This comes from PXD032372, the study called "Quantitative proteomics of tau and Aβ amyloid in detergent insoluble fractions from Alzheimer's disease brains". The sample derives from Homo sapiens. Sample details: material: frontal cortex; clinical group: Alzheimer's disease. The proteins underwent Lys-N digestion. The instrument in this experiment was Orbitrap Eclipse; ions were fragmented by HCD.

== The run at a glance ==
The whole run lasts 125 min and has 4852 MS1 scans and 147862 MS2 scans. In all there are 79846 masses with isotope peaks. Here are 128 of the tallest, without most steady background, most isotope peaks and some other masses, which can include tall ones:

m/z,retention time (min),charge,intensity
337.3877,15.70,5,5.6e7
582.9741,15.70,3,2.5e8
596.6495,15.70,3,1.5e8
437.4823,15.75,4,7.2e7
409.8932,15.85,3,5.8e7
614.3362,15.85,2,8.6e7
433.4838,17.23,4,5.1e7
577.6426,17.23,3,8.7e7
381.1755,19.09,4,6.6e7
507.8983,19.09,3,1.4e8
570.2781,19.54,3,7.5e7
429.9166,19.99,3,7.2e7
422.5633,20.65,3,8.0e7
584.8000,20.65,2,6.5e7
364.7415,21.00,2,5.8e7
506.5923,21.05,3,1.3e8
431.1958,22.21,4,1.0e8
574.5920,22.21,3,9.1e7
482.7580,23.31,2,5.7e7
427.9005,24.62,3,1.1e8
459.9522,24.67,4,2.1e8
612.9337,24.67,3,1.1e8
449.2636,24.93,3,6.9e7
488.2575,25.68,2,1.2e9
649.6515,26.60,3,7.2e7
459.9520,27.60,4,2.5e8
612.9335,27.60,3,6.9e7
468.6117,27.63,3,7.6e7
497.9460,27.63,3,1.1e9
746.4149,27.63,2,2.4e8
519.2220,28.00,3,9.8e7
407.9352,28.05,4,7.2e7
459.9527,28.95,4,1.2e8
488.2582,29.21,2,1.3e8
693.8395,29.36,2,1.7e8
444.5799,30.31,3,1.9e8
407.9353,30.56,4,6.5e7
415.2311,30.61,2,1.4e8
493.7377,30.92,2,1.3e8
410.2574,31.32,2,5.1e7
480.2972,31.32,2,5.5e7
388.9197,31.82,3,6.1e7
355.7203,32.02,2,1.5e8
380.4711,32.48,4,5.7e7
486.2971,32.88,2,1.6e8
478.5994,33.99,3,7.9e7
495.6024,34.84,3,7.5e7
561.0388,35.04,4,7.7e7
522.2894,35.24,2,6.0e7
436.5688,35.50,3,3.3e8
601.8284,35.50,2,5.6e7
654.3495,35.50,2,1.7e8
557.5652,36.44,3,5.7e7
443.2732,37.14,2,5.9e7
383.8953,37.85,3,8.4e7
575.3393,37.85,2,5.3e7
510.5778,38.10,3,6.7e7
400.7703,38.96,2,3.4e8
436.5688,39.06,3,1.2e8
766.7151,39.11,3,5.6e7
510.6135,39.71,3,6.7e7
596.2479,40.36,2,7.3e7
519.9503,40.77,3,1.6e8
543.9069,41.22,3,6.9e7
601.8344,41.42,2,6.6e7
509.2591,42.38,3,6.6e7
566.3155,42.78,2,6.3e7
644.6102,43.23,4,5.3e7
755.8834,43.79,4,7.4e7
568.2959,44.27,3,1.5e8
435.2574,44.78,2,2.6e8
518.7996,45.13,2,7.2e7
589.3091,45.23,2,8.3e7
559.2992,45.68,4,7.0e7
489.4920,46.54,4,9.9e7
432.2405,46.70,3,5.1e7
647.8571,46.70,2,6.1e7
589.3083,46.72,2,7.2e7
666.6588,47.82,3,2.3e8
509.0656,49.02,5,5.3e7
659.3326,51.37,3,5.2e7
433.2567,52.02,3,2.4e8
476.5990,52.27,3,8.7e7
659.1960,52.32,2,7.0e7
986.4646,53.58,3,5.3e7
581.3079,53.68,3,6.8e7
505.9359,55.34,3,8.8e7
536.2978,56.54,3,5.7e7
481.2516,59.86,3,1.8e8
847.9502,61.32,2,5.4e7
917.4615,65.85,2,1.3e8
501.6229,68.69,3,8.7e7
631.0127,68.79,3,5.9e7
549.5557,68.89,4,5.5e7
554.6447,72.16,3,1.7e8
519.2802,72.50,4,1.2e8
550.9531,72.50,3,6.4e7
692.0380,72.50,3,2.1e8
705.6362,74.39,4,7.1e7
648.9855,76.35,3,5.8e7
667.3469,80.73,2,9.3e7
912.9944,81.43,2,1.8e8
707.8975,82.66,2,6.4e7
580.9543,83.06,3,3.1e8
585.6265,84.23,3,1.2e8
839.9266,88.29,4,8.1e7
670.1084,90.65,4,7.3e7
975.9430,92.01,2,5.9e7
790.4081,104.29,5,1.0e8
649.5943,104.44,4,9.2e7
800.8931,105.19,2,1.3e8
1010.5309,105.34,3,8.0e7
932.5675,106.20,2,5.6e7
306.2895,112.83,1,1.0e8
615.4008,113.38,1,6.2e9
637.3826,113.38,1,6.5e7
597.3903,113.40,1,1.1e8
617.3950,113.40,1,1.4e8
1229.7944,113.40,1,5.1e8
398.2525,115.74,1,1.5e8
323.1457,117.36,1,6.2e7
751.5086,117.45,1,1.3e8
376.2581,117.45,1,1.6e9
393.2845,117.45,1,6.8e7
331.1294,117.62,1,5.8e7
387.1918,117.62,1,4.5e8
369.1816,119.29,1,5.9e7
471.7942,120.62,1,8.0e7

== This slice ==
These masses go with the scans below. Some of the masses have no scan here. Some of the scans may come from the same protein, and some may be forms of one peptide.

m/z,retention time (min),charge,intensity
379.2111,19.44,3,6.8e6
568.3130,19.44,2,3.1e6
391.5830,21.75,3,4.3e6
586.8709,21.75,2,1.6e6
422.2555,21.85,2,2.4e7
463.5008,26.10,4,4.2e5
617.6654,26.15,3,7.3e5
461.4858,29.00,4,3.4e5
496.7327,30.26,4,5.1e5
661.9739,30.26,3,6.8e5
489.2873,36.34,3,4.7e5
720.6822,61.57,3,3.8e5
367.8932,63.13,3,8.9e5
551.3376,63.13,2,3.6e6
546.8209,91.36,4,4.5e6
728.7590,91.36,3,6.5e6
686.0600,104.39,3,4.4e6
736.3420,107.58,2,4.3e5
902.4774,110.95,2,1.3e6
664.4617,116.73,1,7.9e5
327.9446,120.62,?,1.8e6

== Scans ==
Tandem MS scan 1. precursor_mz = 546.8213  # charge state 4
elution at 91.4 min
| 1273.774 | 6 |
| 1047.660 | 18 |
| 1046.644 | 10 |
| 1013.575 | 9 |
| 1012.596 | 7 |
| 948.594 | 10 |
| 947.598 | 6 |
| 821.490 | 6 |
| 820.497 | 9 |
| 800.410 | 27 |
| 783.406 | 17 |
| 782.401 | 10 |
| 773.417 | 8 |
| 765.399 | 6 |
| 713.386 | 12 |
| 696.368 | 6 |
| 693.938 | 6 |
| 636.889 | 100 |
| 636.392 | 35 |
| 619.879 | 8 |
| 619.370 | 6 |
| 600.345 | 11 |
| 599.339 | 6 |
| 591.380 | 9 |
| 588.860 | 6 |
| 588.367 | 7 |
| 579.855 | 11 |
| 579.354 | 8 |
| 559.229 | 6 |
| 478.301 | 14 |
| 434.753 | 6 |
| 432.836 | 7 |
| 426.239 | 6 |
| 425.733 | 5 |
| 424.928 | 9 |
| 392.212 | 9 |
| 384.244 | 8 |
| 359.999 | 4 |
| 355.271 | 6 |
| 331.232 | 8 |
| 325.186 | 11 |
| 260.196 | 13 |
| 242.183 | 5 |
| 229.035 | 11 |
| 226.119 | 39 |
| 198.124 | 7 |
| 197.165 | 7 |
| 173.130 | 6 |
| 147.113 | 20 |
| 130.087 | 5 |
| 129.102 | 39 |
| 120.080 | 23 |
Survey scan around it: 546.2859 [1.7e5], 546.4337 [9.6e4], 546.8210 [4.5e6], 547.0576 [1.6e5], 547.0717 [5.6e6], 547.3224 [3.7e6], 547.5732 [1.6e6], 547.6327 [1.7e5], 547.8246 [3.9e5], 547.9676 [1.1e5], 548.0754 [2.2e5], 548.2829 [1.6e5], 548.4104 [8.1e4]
Peak labels: [(129.10, "y1-H2O"), (636.39, "y11^2"), (800.41, "b7"), (120.08, "imm F"), (147.11, "y1"), (478.30, "y4"), (260.20, "y2"), (713.39, "b6"), (579.86, "y10-NH3^2 13C"), (325.19, "int. PQV"), (782.40, "b7-H2O"), (1046.64, "y9"), (591.38, "y5"), (579.35, "y10-NH3^2"), (331.23, "y3"), (947.60, "y8"), (355.27, "b3"), (696.37, "b6-NH3"), (599.34, "b5"), (130.09, "y1-NH3"), (242.18, "b2")]
Best match: KILEDNSIPQVKDIIFAIK
Conf.: confident, 99%
Protein: Pyruvate dehydrogenase E1 component subunit beta, mitochondrial (PDHB, P11177)

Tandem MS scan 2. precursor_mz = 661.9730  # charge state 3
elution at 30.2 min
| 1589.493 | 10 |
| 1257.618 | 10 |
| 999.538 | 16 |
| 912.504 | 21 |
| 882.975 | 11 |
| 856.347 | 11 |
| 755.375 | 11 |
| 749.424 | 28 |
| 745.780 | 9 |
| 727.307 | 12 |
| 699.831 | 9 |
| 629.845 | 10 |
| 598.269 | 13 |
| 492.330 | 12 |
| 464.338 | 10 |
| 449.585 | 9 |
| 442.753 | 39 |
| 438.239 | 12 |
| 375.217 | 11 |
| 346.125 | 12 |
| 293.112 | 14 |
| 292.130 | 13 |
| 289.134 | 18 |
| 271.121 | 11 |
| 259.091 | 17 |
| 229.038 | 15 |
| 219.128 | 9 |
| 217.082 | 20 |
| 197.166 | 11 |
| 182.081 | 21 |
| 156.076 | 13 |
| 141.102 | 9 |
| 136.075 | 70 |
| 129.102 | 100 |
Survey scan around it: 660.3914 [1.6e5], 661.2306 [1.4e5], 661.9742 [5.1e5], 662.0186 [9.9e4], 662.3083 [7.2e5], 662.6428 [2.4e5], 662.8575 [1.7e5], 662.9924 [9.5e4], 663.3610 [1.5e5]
Peak labels: [(136.08, "imm Y"), (749.42, "b7"), (182.08, "y1"), (912.50, "b8"), (217.08, "int. SE"), (289.13, "int. C(cam)K"), (259.09, "int. EE"), (999.54, "b9"), (293.11, "y2-NH3"), (598.27, "y4"), (292.13, "y2-H2O"), (727.31, "y5"), (492.33, "b4"), (438.24, "y3"), (346.13, "int. SEE"), (856.35, "y6"), (375.22, "b7^2"), (464.34, "a4"), (1257.62, "b11")]
Best match: KIIHEAGYSEEEC(cam)KQY
Conf.: confident, 99%
Protein: Guanine nucleotide-binding protein G(i) subunit alpha-1 (GNAI1, P63096)

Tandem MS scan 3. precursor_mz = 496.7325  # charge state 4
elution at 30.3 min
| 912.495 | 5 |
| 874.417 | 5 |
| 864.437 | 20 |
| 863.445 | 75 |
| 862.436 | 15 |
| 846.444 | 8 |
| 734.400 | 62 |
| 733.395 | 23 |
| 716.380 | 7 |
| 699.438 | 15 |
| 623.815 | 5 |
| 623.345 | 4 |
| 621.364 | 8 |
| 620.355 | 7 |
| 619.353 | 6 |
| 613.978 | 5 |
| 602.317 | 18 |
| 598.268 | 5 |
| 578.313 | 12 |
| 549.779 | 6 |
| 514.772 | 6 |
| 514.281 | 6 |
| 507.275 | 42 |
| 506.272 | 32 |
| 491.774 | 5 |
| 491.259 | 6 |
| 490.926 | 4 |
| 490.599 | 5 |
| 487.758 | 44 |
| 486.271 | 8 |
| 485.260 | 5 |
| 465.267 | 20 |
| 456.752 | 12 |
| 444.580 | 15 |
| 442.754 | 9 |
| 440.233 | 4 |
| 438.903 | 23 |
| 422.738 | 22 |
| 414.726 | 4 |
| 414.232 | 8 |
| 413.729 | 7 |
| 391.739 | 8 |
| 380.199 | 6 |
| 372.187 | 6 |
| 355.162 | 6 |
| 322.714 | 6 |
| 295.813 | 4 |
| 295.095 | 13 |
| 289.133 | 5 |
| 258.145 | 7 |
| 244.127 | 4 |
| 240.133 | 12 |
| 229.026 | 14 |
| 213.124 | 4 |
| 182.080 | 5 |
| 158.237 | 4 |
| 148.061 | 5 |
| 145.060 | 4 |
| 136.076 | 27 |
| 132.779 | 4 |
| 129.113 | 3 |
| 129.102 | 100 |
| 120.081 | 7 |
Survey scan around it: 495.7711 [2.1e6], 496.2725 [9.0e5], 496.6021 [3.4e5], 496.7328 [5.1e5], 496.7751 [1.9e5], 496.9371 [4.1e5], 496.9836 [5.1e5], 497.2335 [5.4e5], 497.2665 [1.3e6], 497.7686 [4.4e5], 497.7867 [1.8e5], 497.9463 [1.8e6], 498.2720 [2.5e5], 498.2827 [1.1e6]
Same neutral mass as scan 2, at another charge and at about the same time. Recurring here: scan 2's b8, y1 and y4.
Peak labels: [(136.08, "imm Y"), (456.75, "b8^2"), (621.36, "b5"), (491.26, "b9-H2O^2"), (182.08, "y1"), (912.50, "b8"), (598.27, "y4")]
Best match: KIIHEAGYSEEEC(cam)KQY
Conf.: fairly confident, 90%
Protein: Guanine nucleotide-binding protein G(i) subunit alpha-1 (GNAI1, P63096)

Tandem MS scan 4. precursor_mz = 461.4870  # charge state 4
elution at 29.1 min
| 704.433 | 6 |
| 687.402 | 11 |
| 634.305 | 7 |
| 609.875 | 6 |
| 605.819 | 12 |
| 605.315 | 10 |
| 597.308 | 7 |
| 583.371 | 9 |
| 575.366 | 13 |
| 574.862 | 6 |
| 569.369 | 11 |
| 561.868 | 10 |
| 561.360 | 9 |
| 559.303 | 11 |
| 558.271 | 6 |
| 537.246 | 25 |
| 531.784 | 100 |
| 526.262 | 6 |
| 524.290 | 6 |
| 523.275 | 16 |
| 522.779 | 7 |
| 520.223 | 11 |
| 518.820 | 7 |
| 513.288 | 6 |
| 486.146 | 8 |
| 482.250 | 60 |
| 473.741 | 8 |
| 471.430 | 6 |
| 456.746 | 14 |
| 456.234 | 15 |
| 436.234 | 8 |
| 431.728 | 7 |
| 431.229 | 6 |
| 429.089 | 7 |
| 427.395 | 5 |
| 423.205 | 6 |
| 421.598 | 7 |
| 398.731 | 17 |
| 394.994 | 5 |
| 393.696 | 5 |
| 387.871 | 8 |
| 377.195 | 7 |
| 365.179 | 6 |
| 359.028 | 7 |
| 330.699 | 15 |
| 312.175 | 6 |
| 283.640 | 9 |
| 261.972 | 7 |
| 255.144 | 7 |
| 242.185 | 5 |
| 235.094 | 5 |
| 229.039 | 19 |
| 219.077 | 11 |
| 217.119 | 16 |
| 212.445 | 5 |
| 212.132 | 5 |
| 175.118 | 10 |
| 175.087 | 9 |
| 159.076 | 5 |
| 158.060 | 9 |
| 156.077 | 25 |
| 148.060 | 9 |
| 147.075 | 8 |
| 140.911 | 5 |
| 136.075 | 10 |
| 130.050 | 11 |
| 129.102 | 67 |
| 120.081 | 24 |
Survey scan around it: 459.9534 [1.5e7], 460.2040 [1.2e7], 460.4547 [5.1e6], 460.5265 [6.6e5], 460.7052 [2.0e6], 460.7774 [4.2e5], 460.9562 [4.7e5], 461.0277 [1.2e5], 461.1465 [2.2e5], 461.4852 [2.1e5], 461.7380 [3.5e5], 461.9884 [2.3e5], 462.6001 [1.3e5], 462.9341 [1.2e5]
Peak labels: [(531.78, "y9^2"), (482.25, "y8^2"), (537.25, "b4"), (120.08, "imm F"), (523.28, "y13^3"), (330.70, "y5^2"), (605.82, "y10^2 13C"), (520.22, "b4-NH3"), (175.12, "y1"), (605.32, "y10^2"), (473.74, "y8-NH3^2"), (436.23, "y11^3"), (522.78, "y9-H2O^2"), (431.73, "y7^2"), (634.31, "b5"), (423.21, "b3")]
Best match: M(ox)KFNPFVTSDRSKNR
Conf.: confident, 99%
Protein: Ribosomal protein uL24-like (RPL26L1, Q9UNX3) (or a close relative)

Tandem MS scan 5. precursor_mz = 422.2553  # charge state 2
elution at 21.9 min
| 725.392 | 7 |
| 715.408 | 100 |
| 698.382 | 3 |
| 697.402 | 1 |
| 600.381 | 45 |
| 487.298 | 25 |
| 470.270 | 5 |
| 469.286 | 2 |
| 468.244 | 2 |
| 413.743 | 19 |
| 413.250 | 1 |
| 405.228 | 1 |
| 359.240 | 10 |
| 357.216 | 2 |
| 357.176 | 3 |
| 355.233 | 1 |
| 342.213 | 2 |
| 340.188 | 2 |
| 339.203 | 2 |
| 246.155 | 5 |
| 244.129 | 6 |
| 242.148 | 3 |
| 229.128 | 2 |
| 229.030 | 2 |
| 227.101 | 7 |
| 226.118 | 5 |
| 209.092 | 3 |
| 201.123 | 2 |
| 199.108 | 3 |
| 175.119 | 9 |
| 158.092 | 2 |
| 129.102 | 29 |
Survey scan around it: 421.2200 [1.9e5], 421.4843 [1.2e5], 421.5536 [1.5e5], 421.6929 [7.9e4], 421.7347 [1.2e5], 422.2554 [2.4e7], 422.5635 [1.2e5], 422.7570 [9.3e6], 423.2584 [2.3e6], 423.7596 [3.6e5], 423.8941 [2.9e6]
Peak labels: [(715.41, "y6"), (600.38, "y5"), (487.30, "y4"), (413.74, "p-NH3^2"), (359.24, "y3"), (175.12, "y1"), (227.10, "b2-NH3"), (244.13, "b2"), (246.16, "y2"), (226.12, "b2-H2O"), (470.27, "y4-NH3"), (698.38, "y6-NH3"), (242.15, "int. IQ"), (357.18, "int. DIQ"), (342.21, "y3-NH3"), (469.29, "y4-H2O"), (229.13, "y2-NH3"), (357.22, "b3"), (340.19, "b3-NH3"), (339.20, "b3-H2O"), (468.24, "b4-NH3"), (158.09, "y1-NH3"), (413.25, "p-H2O^2"), (355.23, "int. IQL"), (697.40, "y6-H2O")]
Best match: KDIQLAR
Conf.: leaning, 80%
Other possibilities: KDIGAIAR, doubtful, 5%
The fragments do not clearly separate these candidates.

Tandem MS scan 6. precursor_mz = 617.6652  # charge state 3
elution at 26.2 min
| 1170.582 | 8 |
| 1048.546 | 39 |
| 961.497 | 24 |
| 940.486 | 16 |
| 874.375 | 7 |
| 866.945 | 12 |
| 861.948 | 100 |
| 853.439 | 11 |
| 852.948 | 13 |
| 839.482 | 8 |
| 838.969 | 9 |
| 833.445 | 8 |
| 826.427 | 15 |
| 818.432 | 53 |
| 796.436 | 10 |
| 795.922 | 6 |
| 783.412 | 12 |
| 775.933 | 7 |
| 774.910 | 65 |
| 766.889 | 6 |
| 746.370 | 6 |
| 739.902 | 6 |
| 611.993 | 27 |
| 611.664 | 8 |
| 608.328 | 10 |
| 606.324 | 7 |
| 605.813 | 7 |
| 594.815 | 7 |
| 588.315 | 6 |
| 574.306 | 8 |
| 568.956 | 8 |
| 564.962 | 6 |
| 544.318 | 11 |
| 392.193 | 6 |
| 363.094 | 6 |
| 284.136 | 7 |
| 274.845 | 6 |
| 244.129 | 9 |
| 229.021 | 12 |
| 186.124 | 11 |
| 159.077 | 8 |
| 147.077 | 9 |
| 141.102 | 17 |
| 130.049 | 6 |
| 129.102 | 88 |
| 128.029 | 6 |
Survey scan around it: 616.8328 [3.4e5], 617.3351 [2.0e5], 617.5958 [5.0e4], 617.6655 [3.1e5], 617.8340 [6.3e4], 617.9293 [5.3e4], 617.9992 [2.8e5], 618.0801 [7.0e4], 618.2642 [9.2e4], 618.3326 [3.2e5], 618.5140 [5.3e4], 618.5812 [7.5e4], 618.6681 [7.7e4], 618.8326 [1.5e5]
Peak labels: [(861.95, "y16^2"), (774.91, "y14^2"), (818.43, "y15^2"), (611.99, "p-NH3^3"), (940.49, "y9"), (852.95, "y16-H2O^2"), (853.44, "y16-NH3^2"), (544.32, "y5"), (611.66, "p-H2O^3"), (605.81, "y11^2"), (588.32, "b11-NH3^2"), (746.37, "y7")]
Best match: KSSPQIRNPPSDAVQRA
Conf.: fairly confident, 90%
Protein: Peripheral plasma membrane protein CASK (CASK, O14936)

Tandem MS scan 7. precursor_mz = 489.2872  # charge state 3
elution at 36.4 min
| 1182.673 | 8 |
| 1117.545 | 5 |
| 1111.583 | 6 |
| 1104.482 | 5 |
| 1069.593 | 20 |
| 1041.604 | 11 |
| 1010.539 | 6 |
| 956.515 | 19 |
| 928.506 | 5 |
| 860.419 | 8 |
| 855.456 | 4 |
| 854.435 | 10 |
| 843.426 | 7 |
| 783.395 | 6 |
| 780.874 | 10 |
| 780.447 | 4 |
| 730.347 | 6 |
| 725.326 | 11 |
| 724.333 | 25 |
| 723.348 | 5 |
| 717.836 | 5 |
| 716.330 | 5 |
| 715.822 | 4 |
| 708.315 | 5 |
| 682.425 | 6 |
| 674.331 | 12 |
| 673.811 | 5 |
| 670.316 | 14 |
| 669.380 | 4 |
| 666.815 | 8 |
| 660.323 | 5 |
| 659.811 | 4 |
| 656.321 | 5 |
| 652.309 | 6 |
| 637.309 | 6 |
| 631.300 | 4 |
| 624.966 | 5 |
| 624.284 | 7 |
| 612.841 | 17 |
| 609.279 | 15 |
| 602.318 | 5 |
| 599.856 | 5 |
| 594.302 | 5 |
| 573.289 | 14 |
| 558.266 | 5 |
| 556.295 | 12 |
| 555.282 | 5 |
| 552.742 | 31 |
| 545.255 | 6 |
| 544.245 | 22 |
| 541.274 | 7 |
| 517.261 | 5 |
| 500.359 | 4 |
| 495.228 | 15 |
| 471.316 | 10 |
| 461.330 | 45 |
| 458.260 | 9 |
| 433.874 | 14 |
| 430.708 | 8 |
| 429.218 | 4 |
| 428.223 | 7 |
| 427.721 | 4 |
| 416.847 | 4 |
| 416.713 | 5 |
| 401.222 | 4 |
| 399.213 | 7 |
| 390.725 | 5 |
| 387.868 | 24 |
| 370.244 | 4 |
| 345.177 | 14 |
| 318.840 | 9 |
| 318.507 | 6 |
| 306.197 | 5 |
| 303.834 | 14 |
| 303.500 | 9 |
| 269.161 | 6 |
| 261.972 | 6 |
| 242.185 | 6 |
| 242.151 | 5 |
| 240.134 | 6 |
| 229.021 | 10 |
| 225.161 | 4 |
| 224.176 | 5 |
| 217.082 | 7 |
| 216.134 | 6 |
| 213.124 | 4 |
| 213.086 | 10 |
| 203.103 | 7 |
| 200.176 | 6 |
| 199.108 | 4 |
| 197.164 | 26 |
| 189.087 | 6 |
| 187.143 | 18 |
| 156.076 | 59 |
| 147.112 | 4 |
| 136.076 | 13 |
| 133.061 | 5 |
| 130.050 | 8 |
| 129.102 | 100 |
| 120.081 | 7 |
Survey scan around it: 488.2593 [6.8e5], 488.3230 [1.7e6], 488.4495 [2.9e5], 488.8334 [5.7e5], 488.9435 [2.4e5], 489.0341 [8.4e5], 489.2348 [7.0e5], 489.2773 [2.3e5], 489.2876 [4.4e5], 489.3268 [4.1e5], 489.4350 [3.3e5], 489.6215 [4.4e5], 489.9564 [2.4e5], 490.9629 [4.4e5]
Peak labels: [(156.08, "y1"), (612.84, "y11^2"), (556.30, "y10^2"), (269.16, "y2"), (1111.58, "y10"), (1010.54, "y9"), (242.19, "b2"), (390.73, "y7^2"), (224.18, "b2-H2O"), (669.38, "y12^2"), (780.45, "y7"), (225.16, "b2-NH3")]
Best match: KILTTEGRNALIH
Conf.: fairly confident, 90%
Protein: ATP-dependent RNA helicase A (DHX9, Q08211)

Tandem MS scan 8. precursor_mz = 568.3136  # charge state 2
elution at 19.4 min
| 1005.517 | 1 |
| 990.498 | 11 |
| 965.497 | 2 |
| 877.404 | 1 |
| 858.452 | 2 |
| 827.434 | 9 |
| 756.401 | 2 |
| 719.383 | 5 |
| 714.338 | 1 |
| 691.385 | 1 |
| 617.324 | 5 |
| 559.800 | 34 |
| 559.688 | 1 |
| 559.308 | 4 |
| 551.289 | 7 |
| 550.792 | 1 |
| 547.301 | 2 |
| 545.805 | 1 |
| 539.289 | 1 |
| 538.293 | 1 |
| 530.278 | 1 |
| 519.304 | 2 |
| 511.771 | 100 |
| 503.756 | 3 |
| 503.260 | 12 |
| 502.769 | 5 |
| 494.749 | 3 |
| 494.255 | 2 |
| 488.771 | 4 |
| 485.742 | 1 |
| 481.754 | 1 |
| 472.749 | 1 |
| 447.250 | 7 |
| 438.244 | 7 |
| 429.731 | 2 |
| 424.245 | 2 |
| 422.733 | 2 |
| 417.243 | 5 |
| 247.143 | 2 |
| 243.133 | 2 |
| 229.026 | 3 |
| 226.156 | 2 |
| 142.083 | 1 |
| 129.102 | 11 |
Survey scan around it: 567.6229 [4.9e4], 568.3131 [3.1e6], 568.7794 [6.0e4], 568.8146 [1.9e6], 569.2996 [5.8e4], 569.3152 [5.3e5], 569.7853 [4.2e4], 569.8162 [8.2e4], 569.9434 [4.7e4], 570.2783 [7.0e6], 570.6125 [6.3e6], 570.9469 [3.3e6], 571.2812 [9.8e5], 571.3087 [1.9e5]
Peak labels: [(559.80, "p-NH3^2"), (990.50, "y8-NH3"), (827.43, "y7-NH3"), (438.24, "b7^2"), (617.32, "y5"), (417.24, "y3"), (502.77, "b8^2"), (719.38, "b6"), (559.31, "p-H2O^2"), (422.73, "y7^2"), (494.26, "b8-NH3^2"), (519.30, "b4"), (429.73, "b7-NH3^2"), (243.13, "y2-H2O"), (756.40, "y6-NH3"), (858.45, "b7-NH3"), (691.39, "a6")]
Best match: KYARAEREL
Conf.: confident, 99%
Protein: ATP synthase F(1) complex subunit gamma, mitochondrial (ATP5F1C, P36542)

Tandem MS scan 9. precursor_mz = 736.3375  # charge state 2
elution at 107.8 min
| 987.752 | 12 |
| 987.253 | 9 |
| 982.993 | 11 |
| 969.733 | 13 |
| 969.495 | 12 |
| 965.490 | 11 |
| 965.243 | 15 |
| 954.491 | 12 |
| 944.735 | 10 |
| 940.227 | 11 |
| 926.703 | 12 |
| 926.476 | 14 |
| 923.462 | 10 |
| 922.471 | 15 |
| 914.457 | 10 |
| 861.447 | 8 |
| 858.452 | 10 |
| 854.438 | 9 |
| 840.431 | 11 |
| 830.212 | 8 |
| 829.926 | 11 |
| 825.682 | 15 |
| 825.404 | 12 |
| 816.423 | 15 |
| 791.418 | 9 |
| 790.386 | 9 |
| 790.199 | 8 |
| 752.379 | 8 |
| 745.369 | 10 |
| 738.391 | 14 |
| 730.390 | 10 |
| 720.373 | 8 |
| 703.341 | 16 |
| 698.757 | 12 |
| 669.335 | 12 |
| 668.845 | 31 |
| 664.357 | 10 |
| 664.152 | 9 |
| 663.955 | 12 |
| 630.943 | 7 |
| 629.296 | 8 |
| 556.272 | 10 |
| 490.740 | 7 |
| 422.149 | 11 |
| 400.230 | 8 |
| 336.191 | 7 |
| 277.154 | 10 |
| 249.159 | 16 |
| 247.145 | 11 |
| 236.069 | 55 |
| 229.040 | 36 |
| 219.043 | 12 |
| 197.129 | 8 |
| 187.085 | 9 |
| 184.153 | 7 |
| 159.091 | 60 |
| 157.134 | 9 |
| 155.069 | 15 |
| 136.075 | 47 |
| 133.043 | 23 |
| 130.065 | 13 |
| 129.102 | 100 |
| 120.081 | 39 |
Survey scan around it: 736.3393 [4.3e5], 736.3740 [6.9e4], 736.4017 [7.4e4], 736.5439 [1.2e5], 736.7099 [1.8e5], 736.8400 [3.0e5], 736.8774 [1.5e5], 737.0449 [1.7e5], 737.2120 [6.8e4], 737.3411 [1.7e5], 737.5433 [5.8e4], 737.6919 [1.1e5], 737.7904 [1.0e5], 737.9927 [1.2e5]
Peak labels: [(159.09, "imm W"), (236.07, "y2"), (136.08, "imm Y"), (120.08, "imm F"), (133.04, "imm C(cam)"), (703.34, "b6"), (816.42, "b7"), (422.15, "y3"), (556.27, "b5")]
Best match: (ac)-GDVKNFLYAWC(cam)G
Conf.: fairly confident, 90%
Protein: ATP-dependent RNA helicase A (DHX9, Q08211)

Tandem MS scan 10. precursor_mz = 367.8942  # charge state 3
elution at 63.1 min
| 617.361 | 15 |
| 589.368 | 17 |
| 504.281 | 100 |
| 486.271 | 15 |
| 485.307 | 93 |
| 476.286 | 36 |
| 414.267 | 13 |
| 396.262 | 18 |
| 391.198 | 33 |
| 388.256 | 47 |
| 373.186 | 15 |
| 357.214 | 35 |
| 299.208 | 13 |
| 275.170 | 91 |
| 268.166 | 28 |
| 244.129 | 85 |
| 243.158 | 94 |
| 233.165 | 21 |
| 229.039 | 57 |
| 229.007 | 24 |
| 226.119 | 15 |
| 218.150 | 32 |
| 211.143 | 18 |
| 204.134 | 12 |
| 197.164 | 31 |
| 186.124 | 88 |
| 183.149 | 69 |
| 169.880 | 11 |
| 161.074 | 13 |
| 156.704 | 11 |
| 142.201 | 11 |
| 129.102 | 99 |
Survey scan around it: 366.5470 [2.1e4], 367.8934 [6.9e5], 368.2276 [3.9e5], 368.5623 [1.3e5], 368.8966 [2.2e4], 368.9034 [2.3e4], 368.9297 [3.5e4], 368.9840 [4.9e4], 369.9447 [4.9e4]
Peak labels: [(504.28, "b4"), (243.16, "y5^2"), (485.31, "y5"), (275.17, "y3"), (186.12, "int. GK"), (244.13, "b2"), (183.15, "int. IP-CO"), (388.26, "y4"), (476.29, "a4"), (391.20, "b3"), (218.15, "y2"), (268.17, "int. PIG"), (211.14, "int. IP"), (396.26, "int. PIGK"), (589.37, "a5"), (373.19, "b3-H2O"), (226.12, "b2-H2O"), (617.36, "b5"), (486.27, "b4-H2O"), (299.21, "int. IGK")]
Best match: KDFLIPIGKA
Conf.: confident, 99%
Protein: Pyruvate dehydrogenase E1 component subunit beta, mitochondrial (PDHB, P11177)

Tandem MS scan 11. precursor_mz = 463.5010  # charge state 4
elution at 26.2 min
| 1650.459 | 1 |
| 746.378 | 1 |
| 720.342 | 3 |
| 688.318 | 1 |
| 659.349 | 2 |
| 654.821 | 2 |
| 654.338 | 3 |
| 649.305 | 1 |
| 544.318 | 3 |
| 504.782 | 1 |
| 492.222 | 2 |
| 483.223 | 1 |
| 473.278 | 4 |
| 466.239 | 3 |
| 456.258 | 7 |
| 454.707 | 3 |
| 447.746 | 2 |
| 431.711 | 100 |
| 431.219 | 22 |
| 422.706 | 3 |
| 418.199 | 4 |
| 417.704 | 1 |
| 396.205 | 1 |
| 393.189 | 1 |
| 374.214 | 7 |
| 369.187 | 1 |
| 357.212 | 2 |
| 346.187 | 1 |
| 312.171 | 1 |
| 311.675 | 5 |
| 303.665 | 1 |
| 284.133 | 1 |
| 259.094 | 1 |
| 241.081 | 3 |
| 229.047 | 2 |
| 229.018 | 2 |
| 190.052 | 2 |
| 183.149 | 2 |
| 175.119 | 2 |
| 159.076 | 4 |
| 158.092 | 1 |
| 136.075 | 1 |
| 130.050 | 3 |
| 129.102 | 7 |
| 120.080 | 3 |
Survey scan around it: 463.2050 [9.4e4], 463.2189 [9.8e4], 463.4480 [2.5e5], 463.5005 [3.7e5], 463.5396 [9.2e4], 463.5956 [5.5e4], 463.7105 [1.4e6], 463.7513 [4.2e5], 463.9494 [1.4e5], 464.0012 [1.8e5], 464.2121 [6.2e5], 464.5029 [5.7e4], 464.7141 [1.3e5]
Peak labels: [(374.21, "y3"), (456.26, "b8^2"), (473.28, "y4"), (654.34, "b12^2"), (544.32, "y5"), (659.35, "y6"), (447.75, "b8-NH3^2"), (504.78, "b9^2"), (746.38, "y7")]
Best match: KSSPQIRNPPSDAVQRA
Conf.: fairly confident, 90%
Protein: Peripheral plasma membrane protein CASK (CASK, O14936)

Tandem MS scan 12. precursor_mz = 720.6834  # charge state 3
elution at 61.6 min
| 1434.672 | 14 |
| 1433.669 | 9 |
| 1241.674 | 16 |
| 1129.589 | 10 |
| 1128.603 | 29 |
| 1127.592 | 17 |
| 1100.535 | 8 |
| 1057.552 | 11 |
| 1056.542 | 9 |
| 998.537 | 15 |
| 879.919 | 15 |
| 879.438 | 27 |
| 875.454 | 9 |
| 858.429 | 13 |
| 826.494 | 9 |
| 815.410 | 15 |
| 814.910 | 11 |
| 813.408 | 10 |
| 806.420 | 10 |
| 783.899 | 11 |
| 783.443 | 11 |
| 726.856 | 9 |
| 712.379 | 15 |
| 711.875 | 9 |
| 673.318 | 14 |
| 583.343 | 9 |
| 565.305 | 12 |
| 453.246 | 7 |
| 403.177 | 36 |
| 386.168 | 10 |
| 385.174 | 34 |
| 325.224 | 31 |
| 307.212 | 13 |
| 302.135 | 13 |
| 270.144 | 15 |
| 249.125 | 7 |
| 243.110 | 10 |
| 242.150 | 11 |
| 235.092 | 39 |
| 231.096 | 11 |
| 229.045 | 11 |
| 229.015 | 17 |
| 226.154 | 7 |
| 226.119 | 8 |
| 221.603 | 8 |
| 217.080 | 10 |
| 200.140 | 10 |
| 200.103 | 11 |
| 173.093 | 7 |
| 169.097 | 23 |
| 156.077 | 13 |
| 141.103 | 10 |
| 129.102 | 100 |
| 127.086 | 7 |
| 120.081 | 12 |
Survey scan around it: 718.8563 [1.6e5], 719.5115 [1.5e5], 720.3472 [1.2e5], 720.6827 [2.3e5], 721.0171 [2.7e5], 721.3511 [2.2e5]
Peak labels: [(235.09, "y2"), (403.18, "y4"), (385.17, "y4-H2O"), (325.22, "b3"), (879.44, "b16^2"), (270.14, "int. PAT"), (815.41, "b15^2 13C"), (673.32, "int. PGFEEL"), (307.21, "b3-H2O"), (120.08, "imm F"), (814.91, "b15^2"), (217.08, "y2-H2O"), (226.15, "b2")]
Best match: KPVPGFEELKDETSAEPATD
Conf.: fairly confident, 90%
Protein: Protein farnesyltransferase subunit beta (FNTB, P49356)

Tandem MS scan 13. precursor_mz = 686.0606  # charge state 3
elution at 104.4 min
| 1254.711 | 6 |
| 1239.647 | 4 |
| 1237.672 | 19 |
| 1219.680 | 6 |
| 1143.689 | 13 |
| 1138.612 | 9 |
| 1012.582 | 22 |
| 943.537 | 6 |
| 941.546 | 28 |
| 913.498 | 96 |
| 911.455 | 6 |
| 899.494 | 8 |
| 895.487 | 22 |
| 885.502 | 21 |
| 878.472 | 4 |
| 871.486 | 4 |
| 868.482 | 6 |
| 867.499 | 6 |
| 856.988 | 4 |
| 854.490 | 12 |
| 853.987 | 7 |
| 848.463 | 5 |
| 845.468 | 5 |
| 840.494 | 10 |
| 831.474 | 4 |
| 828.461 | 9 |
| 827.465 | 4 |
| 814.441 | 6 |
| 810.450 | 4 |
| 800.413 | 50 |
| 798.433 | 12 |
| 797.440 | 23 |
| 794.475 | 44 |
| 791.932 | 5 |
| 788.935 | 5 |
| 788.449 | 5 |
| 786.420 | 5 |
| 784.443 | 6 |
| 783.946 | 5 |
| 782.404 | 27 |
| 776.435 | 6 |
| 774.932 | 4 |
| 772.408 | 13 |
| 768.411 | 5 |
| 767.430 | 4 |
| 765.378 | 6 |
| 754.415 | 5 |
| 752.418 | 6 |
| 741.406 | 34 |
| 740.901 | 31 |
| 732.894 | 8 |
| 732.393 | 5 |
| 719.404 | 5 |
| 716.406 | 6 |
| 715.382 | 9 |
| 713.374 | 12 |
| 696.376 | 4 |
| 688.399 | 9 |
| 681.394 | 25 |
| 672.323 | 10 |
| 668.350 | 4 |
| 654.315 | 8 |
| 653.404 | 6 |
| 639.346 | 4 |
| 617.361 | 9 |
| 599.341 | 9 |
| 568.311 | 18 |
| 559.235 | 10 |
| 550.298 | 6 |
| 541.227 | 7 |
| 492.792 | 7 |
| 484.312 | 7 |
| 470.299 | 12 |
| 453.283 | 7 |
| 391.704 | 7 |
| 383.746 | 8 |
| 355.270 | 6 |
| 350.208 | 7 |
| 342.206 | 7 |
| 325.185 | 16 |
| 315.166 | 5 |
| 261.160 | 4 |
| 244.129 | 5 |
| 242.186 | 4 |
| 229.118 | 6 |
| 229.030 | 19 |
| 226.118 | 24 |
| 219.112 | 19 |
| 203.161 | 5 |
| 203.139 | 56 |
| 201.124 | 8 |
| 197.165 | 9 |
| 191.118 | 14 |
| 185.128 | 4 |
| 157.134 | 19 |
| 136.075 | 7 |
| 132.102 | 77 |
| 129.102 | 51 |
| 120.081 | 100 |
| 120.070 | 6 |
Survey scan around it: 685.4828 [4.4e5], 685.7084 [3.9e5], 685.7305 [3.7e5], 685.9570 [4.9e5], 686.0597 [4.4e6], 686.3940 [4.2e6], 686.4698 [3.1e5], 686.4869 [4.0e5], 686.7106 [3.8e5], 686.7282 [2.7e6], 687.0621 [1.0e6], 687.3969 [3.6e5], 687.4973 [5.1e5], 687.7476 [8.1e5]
Relative to scan 1, this peptide measures about 128.10 Da lighter. Shared peaks include scan 1's b2, b3, b5, b6 and b7. Shifted by that mass: scan 1's y2 to 132.10 (y1 here), y3 to 203.14 (y2 here), y4 to 350.21 (y3 here).
Peak labels: [(120.08, "imm F"), (913.50, "b8"), (132.10, "y1"), (203.14, "y2"), (800.41, "b7"), (741.41, "b13^2 13C"), (740.90, "b13^2"), (782.40, "b7-H2O"), (681.39, "int. PQVKDI"), (226.12, "int. PQ"), (797.44, "b14^2"), (895.49, "b8-H2O"), (885.50, "a8"), (219.11, "int. FA"), (1237.67, "b11"), (568.31, "int. PQVKD"), (325.19, "int. PQV"), (191.12, "int. FA-CO"), (854.49, "b15^2 13C"), (470.30, "int. KDII"), (713.37, "b6"), (599.34, "b5"), (1138.61, "b10"), (201.12, "int. SI"), (899.49, "y16-NH3^2"), (732.89, "b13-NH3^2 13C"), (853.99, "b15^2"), (453.28, "int. PQVK"), (484.31, "b4"), (391.70, "b7-H2O^2"), (350.21, "y3"), (1219.68, "b11-H2O"), (355.27, "b3"), (229.12, "int. DI"), (788.45, "b14-H2O^2"), (788.94, "b14-NH3^2"), (315.17, "int. NSI"), (732.39, "b13-NH3^2"), (845.47, "b15-NH3^2"), (244.13, "int. KD"), (261.16, "int. IF"), (242.19, "b2"), (185.13, "y2-H2O")]
Best match: KILEDNSIPQVKDIIFAI
Conf.: confident, 99%
Protein: Pyruvate dehydrogenase E1 component subunit beta, mitochondrial (PDHB, P11177)

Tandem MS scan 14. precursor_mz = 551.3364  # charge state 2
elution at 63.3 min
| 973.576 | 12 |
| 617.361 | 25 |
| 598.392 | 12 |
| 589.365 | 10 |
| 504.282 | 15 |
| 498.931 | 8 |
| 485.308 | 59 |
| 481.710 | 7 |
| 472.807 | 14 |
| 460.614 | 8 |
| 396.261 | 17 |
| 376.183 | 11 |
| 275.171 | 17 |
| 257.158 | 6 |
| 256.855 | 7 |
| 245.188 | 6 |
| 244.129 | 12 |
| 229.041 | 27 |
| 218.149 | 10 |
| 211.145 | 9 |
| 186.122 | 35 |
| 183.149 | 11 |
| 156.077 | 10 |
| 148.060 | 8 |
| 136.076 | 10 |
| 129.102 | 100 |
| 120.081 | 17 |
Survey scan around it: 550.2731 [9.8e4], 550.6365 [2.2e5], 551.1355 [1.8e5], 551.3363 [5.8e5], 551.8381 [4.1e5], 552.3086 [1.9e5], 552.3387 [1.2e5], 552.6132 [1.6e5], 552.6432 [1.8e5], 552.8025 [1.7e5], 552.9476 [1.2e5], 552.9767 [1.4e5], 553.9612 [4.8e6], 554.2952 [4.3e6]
Same neutral mass as scan 10, at another charge and at about the same time. Shared peaks include scan 10's b2, b4, b5, y2, y3 and y5.
Peak labels: [(485.31, "y5"), (617.36, "b5"), (396.26, "int. PIGK"), (275.17, "y3"), (120.08, "imm F"), (504.28, "b4"), (598.39, "y6"), (973.58, "y9"), (244.13, "b2"), (218.15, "y2")]
Best match: KDFLIPIGKA
Conf.: confident, 99%
Protein: Pyruvate dehydrogenase E1 component subunit beta, mitochondrial (PDHB, P11177)

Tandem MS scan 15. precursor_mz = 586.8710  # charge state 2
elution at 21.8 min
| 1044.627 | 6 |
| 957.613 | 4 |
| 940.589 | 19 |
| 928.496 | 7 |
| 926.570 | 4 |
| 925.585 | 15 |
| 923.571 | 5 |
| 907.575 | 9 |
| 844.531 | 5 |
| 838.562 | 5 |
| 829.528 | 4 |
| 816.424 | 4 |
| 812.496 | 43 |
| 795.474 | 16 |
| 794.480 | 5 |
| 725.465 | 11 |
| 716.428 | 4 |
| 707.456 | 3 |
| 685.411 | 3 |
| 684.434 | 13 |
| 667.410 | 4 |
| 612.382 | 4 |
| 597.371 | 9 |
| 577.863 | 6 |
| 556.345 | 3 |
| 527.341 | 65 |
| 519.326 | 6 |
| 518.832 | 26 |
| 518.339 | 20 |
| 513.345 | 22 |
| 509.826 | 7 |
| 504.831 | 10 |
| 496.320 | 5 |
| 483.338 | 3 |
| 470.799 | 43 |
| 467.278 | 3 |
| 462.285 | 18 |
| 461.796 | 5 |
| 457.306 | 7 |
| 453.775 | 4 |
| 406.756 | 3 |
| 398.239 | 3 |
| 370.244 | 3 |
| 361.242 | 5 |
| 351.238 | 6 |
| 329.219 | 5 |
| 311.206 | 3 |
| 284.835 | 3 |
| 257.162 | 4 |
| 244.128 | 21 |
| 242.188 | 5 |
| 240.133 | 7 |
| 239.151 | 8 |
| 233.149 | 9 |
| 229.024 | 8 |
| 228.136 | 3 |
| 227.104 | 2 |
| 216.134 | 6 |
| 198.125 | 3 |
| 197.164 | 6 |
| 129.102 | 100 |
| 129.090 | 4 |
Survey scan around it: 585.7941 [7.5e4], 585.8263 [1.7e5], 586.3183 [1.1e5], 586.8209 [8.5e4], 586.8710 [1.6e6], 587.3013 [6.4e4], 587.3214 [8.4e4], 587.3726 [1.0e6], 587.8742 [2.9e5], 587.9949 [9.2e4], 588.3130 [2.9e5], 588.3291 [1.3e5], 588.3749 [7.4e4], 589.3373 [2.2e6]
Peak labels: [(527.34, "b9^2"), (812.50, "b7"), (470.80, "b8^2"), (518.83, "b9-NH3^2"), (518.34, "b9-H2O^2"), (940.59, "b8"), (462.29, "b8-NH3^2"), (795.47, "b7-NH3"), (684.43, "b6"), (233.15, "y2"), (457.31, "b4"), (577.86, "p-H2O^2"), (216.13, "b2"), (1044.63, "y9"), (461.80, "b8-H2O^2"), (844.53, "y7"), (361.24, "y3"), (923.57, "b8-NH3"), (794.48, "b7-H2O"), (329.22, "b3"), (667.41, "b6-NH3"), (957.61, "y8"), (257.16, "int. QK"), (716.43, "y6"), (370.24, "int. IQK"), (398.24, "b7-NH3^2"), (198.13, "b2-H2O"), (406.76, "b7^2"), (311.21, "b3-H2O"), (228.14, "int. NI")]
Best match: KSIKNIQKIT
Conf.: confident, 99%
Protein: ATP synthase F(1) complex subunit gamma, mitochondrial (ATP5F1C, P36542)

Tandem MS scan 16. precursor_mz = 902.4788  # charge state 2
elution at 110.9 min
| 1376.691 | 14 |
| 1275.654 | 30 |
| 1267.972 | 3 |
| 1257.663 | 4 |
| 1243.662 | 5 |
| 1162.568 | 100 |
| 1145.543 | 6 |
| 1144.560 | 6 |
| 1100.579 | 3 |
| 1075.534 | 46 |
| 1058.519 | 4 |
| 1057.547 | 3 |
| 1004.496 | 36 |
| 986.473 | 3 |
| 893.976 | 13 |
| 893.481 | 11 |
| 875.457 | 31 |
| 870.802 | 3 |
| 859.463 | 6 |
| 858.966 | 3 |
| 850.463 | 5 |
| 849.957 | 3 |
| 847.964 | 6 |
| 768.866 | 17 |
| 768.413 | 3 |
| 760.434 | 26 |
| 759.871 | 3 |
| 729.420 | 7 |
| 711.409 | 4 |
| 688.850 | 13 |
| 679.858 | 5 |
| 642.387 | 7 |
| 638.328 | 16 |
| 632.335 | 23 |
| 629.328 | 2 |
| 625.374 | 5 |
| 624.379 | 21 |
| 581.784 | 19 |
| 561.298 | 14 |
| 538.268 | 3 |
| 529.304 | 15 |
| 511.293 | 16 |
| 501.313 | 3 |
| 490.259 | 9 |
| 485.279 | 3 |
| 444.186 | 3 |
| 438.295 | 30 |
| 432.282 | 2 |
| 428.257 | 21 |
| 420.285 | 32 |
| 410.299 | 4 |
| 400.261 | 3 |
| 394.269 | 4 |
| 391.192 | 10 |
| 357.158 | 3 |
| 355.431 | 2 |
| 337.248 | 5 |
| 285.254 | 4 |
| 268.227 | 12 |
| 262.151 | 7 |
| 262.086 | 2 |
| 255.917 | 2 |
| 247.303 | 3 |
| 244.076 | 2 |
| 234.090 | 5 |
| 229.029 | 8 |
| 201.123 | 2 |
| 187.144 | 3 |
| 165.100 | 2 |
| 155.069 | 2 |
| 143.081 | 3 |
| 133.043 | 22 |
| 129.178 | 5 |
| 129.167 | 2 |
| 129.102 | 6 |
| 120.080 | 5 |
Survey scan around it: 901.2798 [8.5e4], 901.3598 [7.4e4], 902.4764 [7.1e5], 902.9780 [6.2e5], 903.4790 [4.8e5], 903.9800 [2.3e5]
Peak labels: [(1162.57, "y11"), (1075.53, "y10"), (1004.50, "y9"), (875.46, "y8"), (1275.65, "y12"), (760.43, "y7"), (632.34, "y6"), (133.04, "imm C(cam)"), (428.26, "b2"), (624.38, "b4-H2O"), (581.78, "y11^2"), (768.87, "y14^2"), (511.29, "b3-H2O"), (638.33, "y12^2"), (529.30, "b3"), (561.30, "y5"), (1376.69, "y13"), (688.85, "y13^2"), (893.98, "p-H2O^2 13C"), (268.23, "b1"), (893.48, "p-H2O^2"), (391.19, "y3"), (490.26, "y4"), (262.15, "y2"), (729.42, "b5"), (642.39, "b4"), (1145.54, "y11-NH3"), (1144.56, "y11-H2O"), (850.46, "b14^2 13C"), (1243.66, "b10"), (234.09, "int. C(cam)T-CO"), (711.41, "b5-H2O"), (1058.52, "y10-NH3"), (849.96, "b14^2"), (501.31, "a3"), (143.08, "int. AA"), (759.87, "y14-H2O^2"), (400.26, "a2"), (538.27, "y10^2"), (201.12, "int. LS"), (262.09, "int. C(cam)T"), (244.08, "int. C(cam)T-H2O"), (629.33, "y12-H2O^2")]
Best match: (myr)-GC(cam)TLSAEDKAAVERS
Conf.: fairly confident, 90%
Protein: Guanine nucleotide-binding protein G(i) subunit alpha-1 (GNAI1, P63096) (or a close relative)

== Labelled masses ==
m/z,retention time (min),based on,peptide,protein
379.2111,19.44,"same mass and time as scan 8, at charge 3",KYARAEREL,ATP5F1C
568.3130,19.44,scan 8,KYARAEREL,ATP5F1C
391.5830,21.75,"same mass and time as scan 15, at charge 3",KSIKNIQKIT,ATP5F1C
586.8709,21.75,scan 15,KSIKNIQKIT,ATP5F1C
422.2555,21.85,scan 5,KDIQLAR (uncertain),-
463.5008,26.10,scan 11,KSSPQIRNPPSDAVQRA,CASK
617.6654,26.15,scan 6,KSSPQIRNPPSDAVQRA,CASK
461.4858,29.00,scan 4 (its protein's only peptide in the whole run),M(ox)KFNPFVTSDRSKNR,RPL26L1 (or a close relative) (rests on one peptide)
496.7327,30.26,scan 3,KIIHEAGYSEEEC(cam)KQY,GNAI1
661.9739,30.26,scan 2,KIIHEAGYSEEEC(cam)KQY,GNAI1
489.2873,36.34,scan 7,KILTTEGRNALIH,DHX9
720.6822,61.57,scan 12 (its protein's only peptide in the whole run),KPVPGFEELKDETSAEPATD,FNTB (rests on one peptide)
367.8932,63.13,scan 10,KDFLIPIGKA,PDHB
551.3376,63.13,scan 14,KDFLIPIGKA,PDHB
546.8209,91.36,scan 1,KILEDNSIPQVKDIIFAIK,PDHB
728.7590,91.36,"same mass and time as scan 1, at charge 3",KILEDNSIPQVKDIIFAIK,PDHB
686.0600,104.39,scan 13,KILEDNSIPQVKDIIFAI,PDHB
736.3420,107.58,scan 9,(ac)-GDVKNFLYAWC(cam)G,DHX9
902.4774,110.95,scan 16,(myr)-GC(cam)TLSAEDKAAVERS,GNAI1 (or a close relative)
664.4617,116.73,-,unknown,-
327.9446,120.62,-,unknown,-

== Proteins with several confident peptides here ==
- Scans 1, 10, 13 and 14: 3 peptides of Pyruvate dehydrogenase E1 component subunit beta, mitochondrial (PDHB, P11177). These scans cover residues 219-228 and 336-354 of its 359 residues.
- Scans 2, 3 and 16: 2 peptides of Guanine nucleotide-binding protein G(i) subunit alpha-1 (GNAI1, P63096). These scans cover residues 2-16 and 54-69 of its 354 residues. 1 of the peptides could also come from a close relative.
- Scans 7 and 9: 2 peptides of ATP-dependent RNA helicase A (DHX9, Q08211). These scans cover residues 2-13 and 1011-1023 of its 1270 residues.
- Scans 8 and 15: 2 peptides of ATP synthase F(1) complex subunit gamma, mitochondrial (ATP5F1C, P36542). These scans cover residues 36-45 and 55-63 of its 298 residues.